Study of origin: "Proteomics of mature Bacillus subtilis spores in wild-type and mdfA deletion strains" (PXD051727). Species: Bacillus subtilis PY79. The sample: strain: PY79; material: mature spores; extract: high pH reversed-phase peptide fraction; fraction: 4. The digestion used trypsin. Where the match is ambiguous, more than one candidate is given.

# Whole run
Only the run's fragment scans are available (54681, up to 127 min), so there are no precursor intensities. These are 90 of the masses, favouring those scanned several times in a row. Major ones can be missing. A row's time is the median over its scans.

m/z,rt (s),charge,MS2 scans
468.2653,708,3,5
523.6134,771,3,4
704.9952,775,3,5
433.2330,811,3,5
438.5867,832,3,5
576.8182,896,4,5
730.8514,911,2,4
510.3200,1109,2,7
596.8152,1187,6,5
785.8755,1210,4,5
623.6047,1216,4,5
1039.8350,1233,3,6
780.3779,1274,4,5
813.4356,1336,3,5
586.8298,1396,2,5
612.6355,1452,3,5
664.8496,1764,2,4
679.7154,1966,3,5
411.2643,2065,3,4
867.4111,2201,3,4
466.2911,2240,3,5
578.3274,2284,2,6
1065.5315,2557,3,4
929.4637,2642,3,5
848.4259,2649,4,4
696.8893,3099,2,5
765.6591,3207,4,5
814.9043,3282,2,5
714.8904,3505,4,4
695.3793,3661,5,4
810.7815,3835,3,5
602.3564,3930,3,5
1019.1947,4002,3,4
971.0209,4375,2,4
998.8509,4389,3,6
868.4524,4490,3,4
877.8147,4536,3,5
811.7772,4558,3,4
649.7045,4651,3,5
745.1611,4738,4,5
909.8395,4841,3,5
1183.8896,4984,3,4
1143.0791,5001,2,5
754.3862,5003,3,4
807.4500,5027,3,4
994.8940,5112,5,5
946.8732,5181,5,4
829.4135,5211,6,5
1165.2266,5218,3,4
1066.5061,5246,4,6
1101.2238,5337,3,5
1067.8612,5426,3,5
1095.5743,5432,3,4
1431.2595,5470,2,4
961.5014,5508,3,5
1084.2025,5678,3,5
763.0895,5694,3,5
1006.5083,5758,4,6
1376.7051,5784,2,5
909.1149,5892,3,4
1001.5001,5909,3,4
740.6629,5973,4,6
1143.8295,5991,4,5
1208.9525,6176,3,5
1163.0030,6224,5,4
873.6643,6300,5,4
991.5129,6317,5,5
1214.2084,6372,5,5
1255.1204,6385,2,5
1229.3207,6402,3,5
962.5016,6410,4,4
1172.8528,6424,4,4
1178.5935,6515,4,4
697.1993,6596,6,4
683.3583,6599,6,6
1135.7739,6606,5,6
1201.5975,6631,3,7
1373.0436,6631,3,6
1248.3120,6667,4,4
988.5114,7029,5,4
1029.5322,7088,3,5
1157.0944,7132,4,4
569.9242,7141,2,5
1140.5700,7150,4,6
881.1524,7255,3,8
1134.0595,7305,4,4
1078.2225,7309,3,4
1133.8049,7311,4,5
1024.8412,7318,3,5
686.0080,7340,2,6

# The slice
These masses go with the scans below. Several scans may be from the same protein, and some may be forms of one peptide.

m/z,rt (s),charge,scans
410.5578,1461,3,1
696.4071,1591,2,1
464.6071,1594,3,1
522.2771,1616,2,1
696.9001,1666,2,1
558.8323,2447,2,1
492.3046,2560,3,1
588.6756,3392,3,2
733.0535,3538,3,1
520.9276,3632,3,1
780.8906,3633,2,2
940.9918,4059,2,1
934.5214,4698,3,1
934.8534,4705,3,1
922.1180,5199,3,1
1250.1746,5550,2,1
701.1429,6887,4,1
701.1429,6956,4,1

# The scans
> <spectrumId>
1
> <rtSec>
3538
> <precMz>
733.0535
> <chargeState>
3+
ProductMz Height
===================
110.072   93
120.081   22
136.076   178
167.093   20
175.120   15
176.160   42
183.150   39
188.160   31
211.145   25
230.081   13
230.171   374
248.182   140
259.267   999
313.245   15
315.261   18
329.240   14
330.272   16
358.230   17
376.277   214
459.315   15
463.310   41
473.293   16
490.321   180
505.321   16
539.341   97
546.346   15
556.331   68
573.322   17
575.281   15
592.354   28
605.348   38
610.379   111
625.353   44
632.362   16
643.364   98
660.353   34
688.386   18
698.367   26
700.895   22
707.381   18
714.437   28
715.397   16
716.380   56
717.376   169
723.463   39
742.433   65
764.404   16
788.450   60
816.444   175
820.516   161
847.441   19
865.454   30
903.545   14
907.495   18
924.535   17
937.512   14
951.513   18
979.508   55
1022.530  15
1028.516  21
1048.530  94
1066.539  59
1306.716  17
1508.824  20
Putative IDs:
  [+229.1629]-QNTSGVYSYM[+15.9949]PLAYK[+229.1629] with an M+1 precursor | 99%
Source protein: Proline--tRNA ligase (proS, O31755)
Assigned peaks:
mz,ion
136.076,Y immonium
230.171,whole tag
358.230,b1
376.277,y1
539.341,y2
573.322,b3
610.379,y3
632.362,a4
660.353,b4
717.376,b5
723.463,y4
788.450,a6
816.444,b6
820.516,y5
951.513,a7
979.508,b7
1048.530,b8-18
1066.539,b8

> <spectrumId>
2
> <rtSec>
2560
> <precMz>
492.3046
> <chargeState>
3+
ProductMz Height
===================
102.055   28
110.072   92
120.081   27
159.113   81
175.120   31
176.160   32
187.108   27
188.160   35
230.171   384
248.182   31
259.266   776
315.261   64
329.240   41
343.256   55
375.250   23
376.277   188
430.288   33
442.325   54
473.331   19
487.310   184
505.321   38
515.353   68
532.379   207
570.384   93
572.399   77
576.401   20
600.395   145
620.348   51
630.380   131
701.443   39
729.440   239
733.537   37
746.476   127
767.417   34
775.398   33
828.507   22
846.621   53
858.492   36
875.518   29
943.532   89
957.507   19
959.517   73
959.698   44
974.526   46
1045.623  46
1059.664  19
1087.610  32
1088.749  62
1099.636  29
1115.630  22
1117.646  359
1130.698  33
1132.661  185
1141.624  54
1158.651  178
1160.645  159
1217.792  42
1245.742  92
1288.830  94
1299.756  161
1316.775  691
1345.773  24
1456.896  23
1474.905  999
Putative IDs:
  [+229.1629]-LSGIEVN[+0.9840]RK[+229.1629] | 99%
Source protein: Large ribosomal subunit protein bL20 (rplT, P55873)
Assigned peaks:
mz,ion
102.055,E immonium
230.171,whole tag
315.261,a1
343.256,b1
376.277,y1
430.288,b2
487.310,b3
515.353,y2-17
532.379,y2
572.399,a4
600.395,b4
630.380,y3-17
701.443,a5
729.440,b5
746.476,y4
828.507,b6
858.492,y5-17
875.518,y5
943.532,b7
1045.623,y7
1099.636,b8
1115.630,y8-17
1132.661,y8
1474.905,prec

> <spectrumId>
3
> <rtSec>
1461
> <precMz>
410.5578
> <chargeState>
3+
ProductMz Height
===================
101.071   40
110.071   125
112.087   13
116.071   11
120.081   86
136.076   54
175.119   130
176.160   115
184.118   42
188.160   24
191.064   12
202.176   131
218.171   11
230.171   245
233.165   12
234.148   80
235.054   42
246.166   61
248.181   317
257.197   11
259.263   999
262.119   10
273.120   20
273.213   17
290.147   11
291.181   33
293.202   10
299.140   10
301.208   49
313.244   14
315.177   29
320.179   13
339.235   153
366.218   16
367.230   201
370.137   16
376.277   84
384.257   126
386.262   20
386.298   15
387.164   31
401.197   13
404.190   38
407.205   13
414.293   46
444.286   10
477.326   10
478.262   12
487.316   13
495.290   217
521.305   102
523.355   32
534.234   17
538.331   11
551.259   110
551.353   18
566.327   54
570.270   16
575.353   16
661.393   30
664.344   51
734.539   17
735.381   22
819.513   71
Putative IDs:
  [+229.1629]-HQALFNDR | 99%
Source protein: Protein SprT-like (ydcK, P96628)
Assigned peaks:
mz,ion
101.071,Q immonium
110.071,H immonium
112.087,R-17 immonium
120.081,F immonium
175.119,y1
184.118,b1^2
230.171,whole tag
273.120,y2-17
290.147,y2
339.235,a1
367.230,b1
387.164,y3-17
404.190,y3
478.262,b2-17
495.290,b2
534.234,y4-17
538.331,a3
551.259,y4
566.327,b3
664.344,y5
735.381,y6

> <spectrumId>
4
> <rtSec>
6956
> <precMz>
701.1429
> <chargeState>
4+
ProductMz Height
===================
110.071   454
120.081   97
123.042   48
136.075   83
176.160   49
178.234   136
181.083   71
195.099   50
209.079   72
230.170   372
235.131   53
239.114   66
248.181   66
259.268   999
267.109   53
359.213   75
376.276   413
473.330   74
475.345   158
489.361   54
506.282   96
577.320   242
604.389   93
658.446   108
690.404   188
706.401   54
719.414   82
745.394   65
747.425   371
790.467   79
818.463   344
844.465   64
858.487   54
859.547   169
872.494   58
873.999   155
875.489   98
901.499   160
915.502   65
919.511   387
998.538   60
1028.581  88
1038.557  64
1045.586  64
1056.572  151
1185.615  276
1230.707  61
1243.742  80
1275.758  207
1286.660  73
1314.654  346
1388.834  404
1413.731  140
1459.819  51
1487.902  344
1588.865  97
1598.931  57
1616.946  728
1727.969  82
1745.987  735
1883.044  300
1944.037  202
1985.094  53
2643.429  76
Putative IDs:
  [+229.1629]-EFALGATHEEVITSLVRDEVK[+229.1629] | 99%
Source protein: Proline--tRNA ligase (proS, O31755)
Assigned peaks:
mz,ion
110.071,H immonium
120.081,F immonium
230.170,whole tag
239.114,TH internal
267.109,HE internal
359.213,b1
376.276,y1
475.345,y2
506.282,b2
577.320,b3
604.389,y3
690.404,b4
719.414,y4
747.425,b5
790.467,a6
818.463,b6
858.487,y5-17
901.499,b7-18
919.511,b7
1028.581,a8
1038.557,b8-18
1056.572,b8
1185.615,b9
1275.758,y9
1286.660,a10
1314.654,b10
1388.834,y10
1413.731,b11
1487.902,y11
1598.931,y12-18
1616.946,y12
1727.969,y13-18
1745.987,y13
1883.044,y14

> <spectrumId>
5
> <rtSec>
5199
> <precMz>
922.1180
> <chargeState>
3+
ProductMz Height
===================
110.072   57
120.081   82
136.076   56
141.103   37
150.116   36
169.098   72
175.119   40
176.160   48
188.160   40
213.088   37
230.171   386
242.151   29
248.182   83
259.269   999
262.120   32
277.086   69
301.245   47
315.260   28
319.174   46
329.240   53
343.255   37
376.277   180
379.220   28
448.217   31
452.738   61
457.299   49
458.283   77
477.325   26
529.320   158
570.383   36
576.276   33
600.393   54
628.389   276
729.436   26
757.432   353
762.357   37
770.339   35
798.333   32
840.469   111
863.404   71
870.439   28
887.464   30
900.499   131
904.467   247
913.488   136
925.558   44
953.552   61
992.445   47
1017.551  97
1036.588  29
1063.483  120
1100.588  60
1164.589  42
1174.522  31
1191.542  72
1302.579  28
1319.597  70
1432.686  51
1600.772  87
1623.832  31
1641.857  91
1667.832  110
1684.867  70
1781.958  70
Putative IDs:
  [+229.1629]-IDAVEM[+15.9949]LM[+15.9949]PALQQAETWQESGR | 99%
Source protein: Proline--tRNA ligase (proS, O31755)
Assigned peaks:
mz,ion
175.119,y1
230.171,whole tag
315.260,a1
319.174,y3
343.255,b1
448.217,y4
458.283,b2
529.320,b3
576.276,y5
600.393,a4
628.389,b4
729.436,a5
757.432,b5
762.357,y6
840.469,b6-64
863.404,y7
904.467,b6
953.552,b7-64
992.445,y8
1017.551,b7
1063.483,y9
1100.588,b8-64
1164.589,b8
1174.522,y10-17
1191.542,y10
1302.579,y11-17
1319.597,y11
1432.686,y12
1600.772,y14
1684.867,b13-17

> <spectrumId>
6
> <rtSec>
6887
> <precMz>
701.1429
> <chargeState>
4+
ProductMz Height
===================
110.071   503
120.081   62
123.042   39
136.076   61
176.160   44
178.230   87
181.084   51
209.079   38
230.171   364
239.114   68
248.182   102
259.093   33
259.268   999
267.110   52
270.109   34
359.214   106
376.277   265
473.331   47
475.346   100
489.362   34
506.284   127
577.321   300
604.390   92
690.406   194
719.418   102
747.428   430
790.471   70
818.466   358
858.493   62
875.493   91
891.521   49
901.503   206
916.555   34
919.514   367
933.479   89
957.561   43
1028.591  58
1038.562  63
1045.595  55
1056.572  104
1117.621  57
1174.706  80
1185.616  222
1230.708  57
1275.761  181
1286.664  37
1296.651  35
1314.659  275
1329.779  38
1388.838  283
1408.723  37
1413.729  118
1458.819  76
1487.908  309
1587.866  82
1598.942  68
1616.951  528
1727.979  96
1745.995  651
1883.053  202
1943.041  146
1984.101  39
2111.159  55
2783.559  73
The same precursor as scan 4. The peaks in common include that scan's y3, y4, y9, y10, y11, y12, y13 and y14.
Putative IDs:
  [+229.1629]-EFALGATHEEVITSLVRDEVK[+229.1629] | 99%
Source protein: Proline--tRNA ligase (proS, O31755)
Assigned peaks:
mz,ion
110.071,H immonium
120.081,F immonium
230.171,whole tag
239.114,TH internal
259.093,EE internal
267.110,HE internal
359.214,b1
376.277,y1
475.346,y2
506.284,b2
577.321,b3
604.390,y3
690.406,b4
719.418,y4
747.428,b5
790.471,a6
818.466,b6
858.493,y5-17
891.521,a7
901.503,b7-18
919.514,b7
957.561,y6-17
1038.562,b8-18
1056.572,b8
1174.706,y8
1185.616,b9
1275.761,y9
1286.664,a10
1296.651,b10-18
1314.659,b10
1388.838,y10
1413.729,b11
1487.908,y11
1598.942,y12-18
1616.951,y12
1727.979,y13-18
1745.995,y13
1883.053,y14
1984.101,y15

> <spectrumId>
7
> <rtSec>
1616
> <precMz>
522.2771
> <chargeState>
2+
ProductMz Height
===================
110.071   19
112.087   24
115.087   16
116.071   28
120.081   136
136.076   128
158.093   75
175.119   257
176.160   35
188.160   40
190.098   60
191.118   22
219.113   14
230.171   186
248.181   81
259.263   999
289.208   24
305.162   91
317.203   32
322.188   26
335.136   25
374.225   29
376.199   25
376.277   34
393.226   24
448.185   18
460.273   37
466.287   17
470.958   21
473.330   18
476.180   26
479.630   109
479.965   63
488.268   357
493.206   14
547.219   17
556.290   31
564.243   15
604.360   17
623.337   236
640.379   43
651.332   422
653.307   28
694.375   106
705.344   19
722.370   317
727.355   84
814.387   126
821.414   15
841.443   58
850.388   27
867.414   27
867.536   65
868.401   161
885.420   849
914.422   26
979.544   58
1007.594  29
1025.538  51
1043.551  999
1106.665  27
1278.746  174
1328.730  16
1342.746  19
Putative IDs:
  [+229.1629]-SGNYAFR | 99%
Source protein: Large ribosomal subunit protein bL20 (rplT, P55873)
Assigned peaks:
mz,ion
112.087,R-17 immonium
120.081,F immonium
136.076,Y immonium
158.093,y1-17
175.119,y1
230.171,whole tag
289.208,a1
305.162,y2-17
317.203,b1
322.188,y2
335.136,GNY internal
374.225,b2
376.199,y3-17
393.226,y3
460.273,a3
488.268,b3
556.290,y4
623.337,a4
651.332,b4
653.307,y5-17
694.375,a5
705.344,b5-17
722.370,b5
727.355,y6
1043.551,prec

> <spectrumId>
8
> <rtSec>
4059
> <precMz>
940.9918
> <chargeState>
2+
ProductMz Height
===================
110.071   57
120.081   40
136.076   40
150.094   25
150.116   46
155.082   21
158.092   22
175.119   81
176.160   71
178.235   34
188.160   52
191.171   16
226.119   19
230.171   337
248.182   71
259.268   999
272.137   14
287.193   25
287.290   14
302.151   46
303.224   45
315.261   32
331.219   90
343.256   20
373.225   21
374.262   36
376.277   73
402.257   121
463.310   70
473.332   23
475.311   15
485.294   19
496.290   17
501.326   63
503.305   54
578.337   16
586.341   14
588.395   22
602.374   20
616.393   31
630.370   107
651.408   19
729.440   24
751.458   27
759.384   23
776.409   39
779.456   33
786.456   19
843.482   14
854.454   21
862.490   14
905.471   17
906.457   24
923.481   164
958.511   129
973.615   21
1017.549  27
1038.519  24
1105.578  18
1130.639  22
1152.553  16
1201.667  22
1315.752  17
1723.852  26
Putative IDs:
  [+229.1629]-TAVEVNDFPGFVSNR | 99%
Source protein: Probable 3-hydroxybutyryl-CoA dehydrogenase (mmgB, P45856)
Assigned peaks:
mz,ion
120.081,F immonium
158.092,y1-17
175.119,y1
230.171,whole tag
272.137,y2-17
302.151,FPG internal
303.224,a1
331.219,b1
374.262,a2
402.257,b2
473.332,a3
501.326,b3
602.374,a4
630.370,b4
729.440,b5
759.384,y7-17
776.409,y7
843.482,b6
905.471,y8-18
906.457,y8-17
923.481,y8
958.511,b7
1105.578,b8
1152.553,y10

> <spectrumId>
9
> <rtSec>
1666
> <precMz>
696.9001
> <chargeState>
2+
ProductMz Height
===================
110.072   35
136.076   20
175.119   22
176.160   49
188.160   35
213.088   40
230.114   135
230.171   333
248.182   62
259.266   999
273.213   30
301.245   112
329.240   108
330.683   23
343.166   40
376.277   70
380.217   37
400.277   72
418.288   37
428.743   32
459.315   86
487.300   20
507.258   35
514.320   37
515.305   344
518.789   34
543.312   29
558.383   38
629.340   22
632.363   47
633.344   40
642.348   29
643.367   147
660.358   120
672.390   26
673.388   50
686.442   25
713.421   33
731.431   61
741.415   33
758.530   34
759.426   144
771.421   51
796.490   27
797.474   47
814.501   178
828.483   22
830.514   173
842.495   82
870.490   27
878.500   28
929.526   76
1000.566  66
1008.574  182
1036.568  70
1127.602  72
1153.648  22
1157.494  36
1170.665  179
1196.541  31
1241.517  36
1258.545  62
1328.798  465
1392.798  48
Putative IDs:
  [+229.1629]-VAN[+0.9840]QQVM[+15.9949]K[+229.1629] | 98%
Source protein: Large ribosomal subunit protein bL20 (rplT, P55873)
Assigned peaks:
mz,ion
230.171,whole tag
301.245,a1
329.240,b1
376.277,y1
400.277,b2
459.315,y2-64
515.305,b3
558.383,y3-64
643.367,b4
686.442,y4-64
771.421,b5
814.501,y5-64
842.495,a6
870.490,b6
878.500,y5
929.526,y6-64
1000.566,y7-64
1392.798,prec

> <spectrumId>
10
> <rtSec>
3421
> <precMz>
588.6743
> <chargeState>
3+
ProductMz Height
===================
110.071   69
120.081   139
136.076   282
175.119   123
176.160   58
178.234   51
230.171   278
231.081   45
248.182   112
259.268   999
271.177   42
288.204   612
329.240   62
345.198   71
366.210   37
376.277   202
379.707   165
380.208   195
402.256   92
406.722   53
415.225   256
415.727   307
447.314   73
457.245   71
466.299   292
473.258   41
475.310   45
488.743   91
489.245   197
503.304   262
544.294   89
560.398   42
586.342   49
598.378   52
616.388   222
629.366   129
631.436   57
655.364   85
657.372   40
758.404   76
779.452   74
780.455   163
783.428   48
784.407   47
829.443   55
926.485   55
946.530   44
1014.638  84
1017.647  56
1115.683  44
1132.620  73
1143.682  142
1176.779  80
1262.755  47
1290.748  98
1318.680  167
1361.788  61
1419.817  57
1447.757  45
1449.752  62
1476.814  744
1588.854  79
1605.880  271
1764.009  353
Putative IDs:
  [+229.1629]-DAQIK[+229.1629]EFADLR | 98%
Source protein: Proline--tRNA ligase (proS, O31755)
Assigned peaks:
mz,ion
120.081,F immonium
175.119,y1
230.171,whole tag
271.177,y2-17
288.204,y2
345.198,b1
457.245,y4-17
544.294,b3
657.372,b4
1014.638,b5
1115.683,a6
1143.682,b6
1262.755,a7
1290.748,b7
1361.788,b8
1419.817,y10
1476.814,b9
1764.009,prec

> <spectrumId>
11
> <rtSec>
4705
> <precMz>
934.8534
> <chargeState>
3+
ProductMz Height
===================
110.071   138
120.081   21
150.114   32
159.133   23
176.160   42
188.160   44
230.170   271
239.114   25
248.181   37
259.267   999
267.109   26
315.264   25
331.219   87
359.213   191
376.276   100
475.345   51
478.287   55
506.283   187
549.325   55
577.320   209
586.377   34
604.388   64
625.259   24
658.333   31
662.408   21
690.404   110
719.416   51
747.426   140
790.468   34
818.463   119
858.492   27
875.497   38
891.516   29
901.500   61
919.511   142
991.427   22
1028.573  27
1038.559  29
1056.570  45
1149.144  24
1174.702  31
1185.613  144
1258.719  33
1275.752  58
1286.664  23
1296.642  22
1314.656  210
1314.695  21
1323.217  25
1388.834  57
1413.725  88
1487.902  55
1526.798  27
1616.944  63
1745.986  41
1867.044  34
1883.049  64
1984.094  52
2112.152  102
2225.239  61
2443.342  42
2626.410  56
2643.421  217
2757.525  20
Putative IDs:
  [+229.1629]-EFALGATHEEVITSLVRDEVK[+229.1629] with an M+1 precursor | 99%
Source protein: Proline--tRNA ligase (proS, O31755)
Assigned peaks:
mz,ion
110.071,H immonium
120.081,F immonium
230.170,whole tag
239.114,TH internal
267.109,HE internal
331.219,a1
359.213,b1
376.276,y1
475.345,y2
478.287,a2
506.283,b2
549.325,a3
577.320,b3
586.377,y3-18
604.388,y3
662.408,a4
690.404,b4
719.416,y4
747.426,b5
790.468,a6
818.463,b6
858.492,y5-17
891.516,a7
901.500,b7-18
919.511,b7
1028.573,a8
1038.559,b8-18
1056.570,b8
1174.702,y8
1185.613,b9
1258.719,y9-17
1275.752,y9
1286.664,a10
1296.642,b10-18
1314.656,b10
1388.834,y10
1413.725,b11
1487.902,y11
1526.798,b12
1616.944,y12
1745.986,y13
1883.049,y14
1984.094,y15
2112.152,y17
2225.239,y18
2443.342,y20

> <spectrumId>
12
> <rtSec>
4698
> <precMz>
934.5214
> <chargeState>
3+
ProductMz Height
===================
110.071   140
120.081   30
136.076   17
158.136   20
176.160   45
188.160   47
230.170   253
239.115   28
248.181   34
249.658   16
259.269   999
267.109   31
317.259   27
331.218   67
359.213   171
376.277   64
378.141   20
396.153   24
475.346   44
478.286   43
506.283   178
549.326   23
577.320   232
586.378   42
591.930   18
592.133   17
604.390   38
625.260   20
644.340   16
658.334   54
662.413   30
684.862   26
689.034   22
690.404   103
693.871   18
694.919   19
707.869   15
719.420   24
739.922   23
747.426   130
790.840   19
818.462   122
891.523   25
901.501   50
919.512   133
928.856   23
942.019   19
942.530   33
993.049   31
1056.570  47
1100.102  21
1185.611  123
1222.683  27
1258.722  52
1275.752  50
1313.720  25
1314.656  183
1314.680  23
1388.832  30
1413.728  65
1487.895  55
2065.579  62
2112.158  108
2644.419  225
The same neutral mass as scan 4, in a different charge state, but 38 min earlier. The peaks in common include that scan's b11, y1, y2, y3, y4, y9, y10 and y11.
Putative IDs:
  [+229.1629]-EFALGATHEEVITSLVRDEVK[+229.1629] | 99%
Source protein: Proline--tRNA ligase (proS, O31755)
Assigned peaks:
mz,ion
110.071,H immonium
120.081,F immonium
230.170,whole tag
239.115,TH internal
267.109,HE internal
331.218,a1
359.213,b1
376.277,y1
378.141,HEE-18 internal
396.153,HEE internal
475.346,y2
478.286,a2
506.283,b2
549.326,a3
577.320,b3
586.378,y3-18
604.390,y3
662.413,a4
690.404,b4
694.919,y10^2
719.420,y4
747.426,b5
818.462,b6
901.501,b7-18
919.512,b7
942.019,y14^2
1056.570,b8
1185.611,b9
1258.722,y9-17
1275.752,y9
1314.656,b10
1388.832,y10
1413.728,b11
1487.895,y11
2112.158,y17

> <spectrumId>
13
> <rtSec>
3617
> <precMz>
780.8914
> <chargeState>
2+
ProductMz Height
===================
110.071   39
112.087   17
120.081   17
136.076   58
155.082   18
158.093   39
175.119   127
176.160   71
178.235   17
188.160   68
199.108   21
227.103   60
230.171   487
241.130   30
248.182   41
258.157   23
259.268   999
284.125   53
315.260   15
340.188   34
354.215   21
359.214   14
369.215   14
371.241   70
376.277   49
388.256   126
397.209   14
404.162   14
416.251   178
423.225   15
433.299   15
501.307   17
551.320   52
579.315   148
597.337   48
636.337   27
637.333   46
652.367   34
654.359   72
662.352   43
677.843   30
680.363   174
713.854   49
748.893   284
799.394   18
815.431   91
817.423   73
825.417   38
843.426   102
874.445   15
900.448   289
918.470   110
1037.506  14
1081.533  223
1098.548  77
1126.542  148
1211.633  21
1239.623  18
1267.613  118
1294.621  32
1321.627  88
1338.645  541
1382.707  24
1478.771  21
Putative IDs:
  [+229.1629]-WYTYGPELM[+15.9949]R | 99%
Source protein: Proline--tRNA ligase (proS, O31755)
Assigned peaks:
mz,ion
112.087,R-17 immonium
136.076,Y immonium
158.093,y1-17
175.119,y1
230.171,whole tag
258.157,y2-64
284.125,GPE internal
340.188,PEL internal
371.241,y3-64
388.256,a1
397.209,GPEL internal
416.251,b1
551.320,a2
579.315,b2
597.337,y5-64
652.367,a3
654.359,y6-64
662.352,b3-18
680.363,b3
748.893,prec-64^2
815.431,a4
817.423,y7-64
825.417,b4-18
843.426,b4
900.448,b5
918.470,y8-64
1081.533,y9-64
1098.548,a7
1126.542,b7
1211.633,a8
1239.623,b8

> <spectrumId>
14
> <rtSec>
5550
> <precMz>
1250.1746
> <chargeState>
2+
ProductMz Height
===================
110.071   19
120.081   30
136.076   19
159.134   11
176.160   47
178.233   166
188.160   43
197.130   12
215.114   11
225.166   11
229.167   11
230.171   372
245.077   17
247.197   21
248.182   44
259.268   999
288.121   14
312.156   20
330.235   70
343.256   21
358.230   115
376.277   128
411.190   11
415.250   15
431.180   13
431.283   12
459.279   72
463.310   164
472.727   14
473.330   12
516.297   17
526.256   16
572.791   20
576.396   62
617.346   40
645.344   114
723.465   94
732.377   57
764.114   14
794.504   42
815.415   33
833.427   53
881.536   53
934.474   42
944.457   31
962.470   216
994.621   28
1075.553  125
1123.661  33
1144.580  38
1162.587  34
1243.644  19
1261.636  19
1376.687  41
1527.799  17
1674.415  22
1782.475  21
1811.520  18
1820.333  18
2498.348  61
Putative IDs:
  [+229.1629]-QTGESTEISVDELSAFISK[+229.1629] | 90%
Source protein: Proline--tRNA ligase (proS, O31755)
Assigned peaks:
mz,ion
120.081,F immonium
230.171,whole tag
245.077,DE internal
288.121,TGE internal
330.235,a1
358.230,b1
376.277,y1
431.180,SVDE internal
431.283,a2
459.279,b2
463.310,y2
516.297,b3
576.396,y3
617.346,a4
645.344,b4
723.465,y4
732.377,b5
794.504,y5
815.415,b6-18
833.427,b6
881.536,y6
934.474,a7
944.457,b7-18
962.470,b7
994.621,y7
1075.553,b8
1123.661,y8
1144.580,b9-18
1162.587,b9
1243.644,b10-18
1376.687,b11

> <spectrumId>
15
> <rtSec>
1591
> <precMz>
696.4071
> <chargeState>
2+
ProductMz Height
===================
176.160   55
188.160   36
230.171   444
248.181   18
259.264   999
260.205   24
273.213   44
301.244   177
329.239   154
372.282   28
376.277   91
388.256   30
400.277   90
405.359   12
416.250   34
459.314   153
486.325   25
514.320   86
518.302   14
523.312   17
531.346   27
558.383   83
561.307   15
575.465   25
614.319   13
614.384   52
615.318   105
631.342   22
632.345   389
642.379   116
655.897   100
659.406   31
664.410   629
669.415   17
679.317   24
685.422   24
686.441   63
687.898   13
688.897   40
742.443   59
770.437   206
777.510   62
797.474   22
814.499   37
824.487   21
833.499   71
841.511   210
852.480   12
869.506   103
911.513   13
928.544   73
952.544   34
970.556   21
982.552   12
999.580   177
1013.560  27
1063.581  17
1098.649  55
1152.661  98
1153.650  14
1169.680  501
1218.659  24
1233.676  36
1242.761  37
Relative to scan 9, the neutral mass is about 0.99 Da lighter. Shared peaks include scan 9's b1, b2 and y1. Moved by the same mass: that scan's b3 to 514.320, b4 to 642.379, b5 to 770.437, b6 to 869.506.
Putative IDs:
  [+229.1629]-VANQQVM[+15.9949]K[+229.1629] | 99%
Source protein: Large ribosomal subunit protein bL20 (rplT, P55873)
Assigned peaks:
mz,ion
230.171,whole tag
301.244,a1
329.239,b1
372.282,a2
376.277,y1
400.277,b2
459.314,y2-64
486.325,a3
514.320,b3
523.312,y2
558.383,y3-64
614.384,a4
642.379,b4
664.410,prec-64^2
686.441,y4-64
687.898,prec-17^2
742.443,a5
770.437,b5
814.499,y5-64
841.511,a6
852.480,b6-17
869.506,b6
928.544,y6-64
952.544,b7-64
999.580,y7-64
1063.581,y7

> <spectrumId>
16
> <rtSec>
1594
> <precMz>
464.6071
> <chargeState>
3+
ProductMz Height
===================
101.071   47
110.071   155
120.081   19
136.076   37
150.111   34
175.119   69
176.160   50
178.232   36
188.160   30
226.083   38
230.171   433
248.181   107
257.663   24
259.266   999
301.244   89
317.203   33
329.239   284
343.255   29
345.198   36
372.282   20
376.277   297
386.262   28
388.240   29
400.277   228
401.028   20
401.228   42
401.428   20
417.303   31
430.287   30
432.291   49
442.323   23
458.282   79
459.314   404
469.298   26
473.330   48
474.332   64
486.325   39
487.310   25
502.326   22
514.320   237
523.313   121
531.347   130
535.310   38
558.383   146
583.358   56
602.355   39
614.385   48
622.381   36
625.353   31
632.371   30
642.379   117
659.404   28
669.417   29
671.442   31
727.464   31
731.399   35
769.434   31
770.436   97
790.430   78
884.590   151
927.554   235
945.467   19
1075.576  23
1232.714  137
The same neutral mass as scan 15, at another charge and at about the same time. Shared peaks include that scan's b1, b2, b3, b4, b5, y1 and y2.
Putative IDs:
  [+229.1629]-VANQQVM[+15.9949]K[+229.1629] | 99%
Source protein: Large ribosomal subunit protein bL20 (rplT, P55873)
Assigned peaks:
mz,ion
101.071,Q immonium
230.171,whole tag
301.244,a1
329.239,b1
372.282,a2
376.277,y1
400.277,b2
459.314,y2-64
486.325,a3
514.320,b3
523.313,y2
558.383,y3-64
614.385,a4
622.381,y3
625.353,b4-17
642.379,b4
770.436,b5

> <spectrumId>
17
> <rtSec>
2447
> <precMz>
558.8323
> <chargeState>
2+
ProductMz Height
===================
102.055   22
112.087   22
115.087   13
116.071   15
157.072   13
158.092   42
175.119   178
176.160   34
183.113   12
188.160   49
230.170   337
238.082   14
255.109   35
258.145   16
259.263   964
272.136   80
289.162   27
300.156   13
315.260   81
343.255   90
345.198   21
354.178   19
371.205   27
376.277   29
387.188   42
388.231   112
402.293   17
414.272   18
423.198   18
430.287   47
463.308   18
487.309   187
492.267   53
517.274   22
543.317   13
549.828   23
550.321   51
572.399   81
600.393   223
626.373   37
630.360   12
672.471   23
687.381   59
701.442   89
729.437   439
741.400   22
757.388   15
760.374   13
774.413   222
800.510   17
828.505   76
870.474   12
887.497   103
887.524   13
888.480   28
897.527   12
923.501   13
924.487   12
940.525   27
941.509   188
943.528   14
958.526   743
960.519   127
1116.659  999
Relative to scan 2, this peptide measures about 358.24 Da lighter. Recurring here: scan 2's b1, b2, b3, b4, b5 and b6. Moved by the same mass: that scan's y4 to 388.231 (y3 here), y5 to 517.274 (y4 here), y7 to 687.381 (y6 here), y8 to 774.413 (y7 here).
Putative IDs:
  [+229.1629]-LSGIEVNR | 99%
Source protein: Large ribosomal subunit protein bL20 (rplT, P55873)
Assigned peaks:
mz,ion
102.055,E immonium
112.087,R-17 immonium
158.092,y1-17
175.119,y1
230.170,whole tag
258.145,SGI internal
272.136,y2-17
289.162,y2
300.156,GIE internal
315.260,a1
343.255,b1
371.205,y3-17
387.188,SGIE internal
388.231,y3
402.293,a2
430.287,b2
487.309,b3
517.274,y4
549.828,prec-18^2
550.321,prec-17^2
572.399,a4
600.393,b4
630.360,y5
687.381,y6
701.442,a5
729.437,b5
757.388,y7-17
774.413,y7
800.510,a6
828.505,b6
1116.659,prec

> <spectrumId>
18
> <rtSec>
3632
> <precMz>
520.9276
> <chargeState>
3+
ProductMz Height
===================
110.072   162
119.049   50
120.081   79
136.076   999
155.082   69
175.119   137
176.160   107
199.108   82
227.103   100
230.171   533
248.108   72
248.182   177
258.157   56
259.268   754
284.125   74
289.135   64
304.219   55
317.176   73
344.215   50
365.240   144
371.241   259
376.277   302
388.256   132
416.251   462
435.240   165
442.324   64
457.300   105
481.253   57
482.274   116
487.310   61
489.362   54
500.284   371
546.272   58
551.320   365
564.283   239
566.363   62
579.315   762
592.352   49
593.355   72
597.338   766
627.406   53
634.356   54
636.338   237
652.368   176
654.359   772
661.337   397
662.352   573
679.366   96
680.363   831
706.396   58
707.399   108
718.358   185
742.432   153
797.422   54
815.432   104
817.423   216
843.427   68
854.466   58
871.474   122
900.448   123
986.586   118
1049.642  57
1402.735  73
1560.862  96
The same neutral mass as scan 13, in a different charge state and at about the same time. The peaks in common include that scan's b1, b2, b3, b4, b5 and y1.
Putative IDs:
  [+229.1629]-WYTYGPELM[+15.9949]R | 99%
Source protein: Proline--tRNA ligase (proS, O31755)
Assigned peaks:
mz,ion
136.076,Y immonium
155.082,GP internal
175.119,y1
199.108,PE-28 internal
227.103,PE internal
230.171,whole tag
258.157,y2-64
284.125,GPE internal
371.241,y3-64
388.256,a1
416.251,b1
435.240,y3
500.284,y4-64
546.272,y4-18
551.320,a2
564.283,y4
579.315,b2
597.338,y5-64
652.368,a3
654.359,y6-64
661.337,y5
662.352,b3-18
680.363,b3
718.358,y6
815.432,a4
817.423,y7-64
843.427,b4
900.448,b5

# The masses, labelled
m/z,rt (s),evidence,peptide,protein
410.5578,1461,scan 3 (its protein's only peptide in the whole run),[+229.1629]-HQALFNDR,ydcK (rests on one peptide)
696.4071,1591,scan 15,[+229.1629]-VANQQVM[+15.9949]K[+229.1629],rplT
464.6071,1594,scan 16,[+229.1629]-VANQQVM[+15.9949]K[+229.1629],rplT
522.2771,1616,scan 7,[+229.1629]-SGNYAFR,rplT
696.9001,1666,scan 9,[+229.1629]-VAN[+0.9840]QQVM[+15.9949]K[+229.1629],rplT
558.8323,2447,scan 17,[+229.1629]-LSGIEVNR,rplT
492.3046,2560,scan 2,[+229.1629]-LSGIEVN[+0.9840]RK[+229.1629],rplT
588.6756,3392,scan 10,[+229.1629]-DAQIK[+229.1629]EFADLR,proS
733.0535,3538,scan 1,[+229.1629]-QNTSGVYSYM[+15.9949]PLAYK[+229.1629] with an M+1 precursor,proS
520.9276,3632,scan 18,[+229.1629]-WYTYGPELM[+15.9949]R,proS
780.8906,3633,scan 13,[+229.1629]-WYTYGPELM[+15.9949]R,proS
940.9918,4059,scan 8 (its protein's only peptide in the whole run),[+229.1629]-TAVEVNDFPGFVSNR,mmgB (rests on one peptide)
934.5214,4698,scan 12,[+229.1629]-EFALGATHEEVITSLVRDEVK[+229.1629],proS
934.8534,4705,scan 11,[+229.1629]-EFALGATHEEVITSLVRDEVK[+229.1629] with an M+1 precursor,proS
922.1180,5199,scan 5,[+229.1629]-IDAVEM[+15.9949]LM[+15.9949]PALQQAETWQESGR,proS
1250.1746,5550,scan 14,[+229.1629]-QTGESTEISVDELSAFISK[+229.1629],proS
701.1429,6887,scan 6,[+229.1629]-EFALGATHEEVITSLVRDEVK[+229.1629],proS
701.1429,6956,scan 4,[+229.1629]-EFALGATHEEVITSLVRDEVK[+229.1629],proS

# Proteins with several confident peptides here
- Scans 1, 4, 5, 6, 10, 11, 12, 13, 14 and 18: 6 peptides of Proline--tRNA ligase (proS, O31755). These scans cover residues 34-48, 64-95, 103-123, 375-385 and 545-563 of its 564 residues.
- Scans 2, 7, 9, 15, 16 and 17: 4 peptides of Large ribosomal subunit protein bL20 (rplT, P55873). These scans cover residues 34-48 and 85-93 of its 119 residues.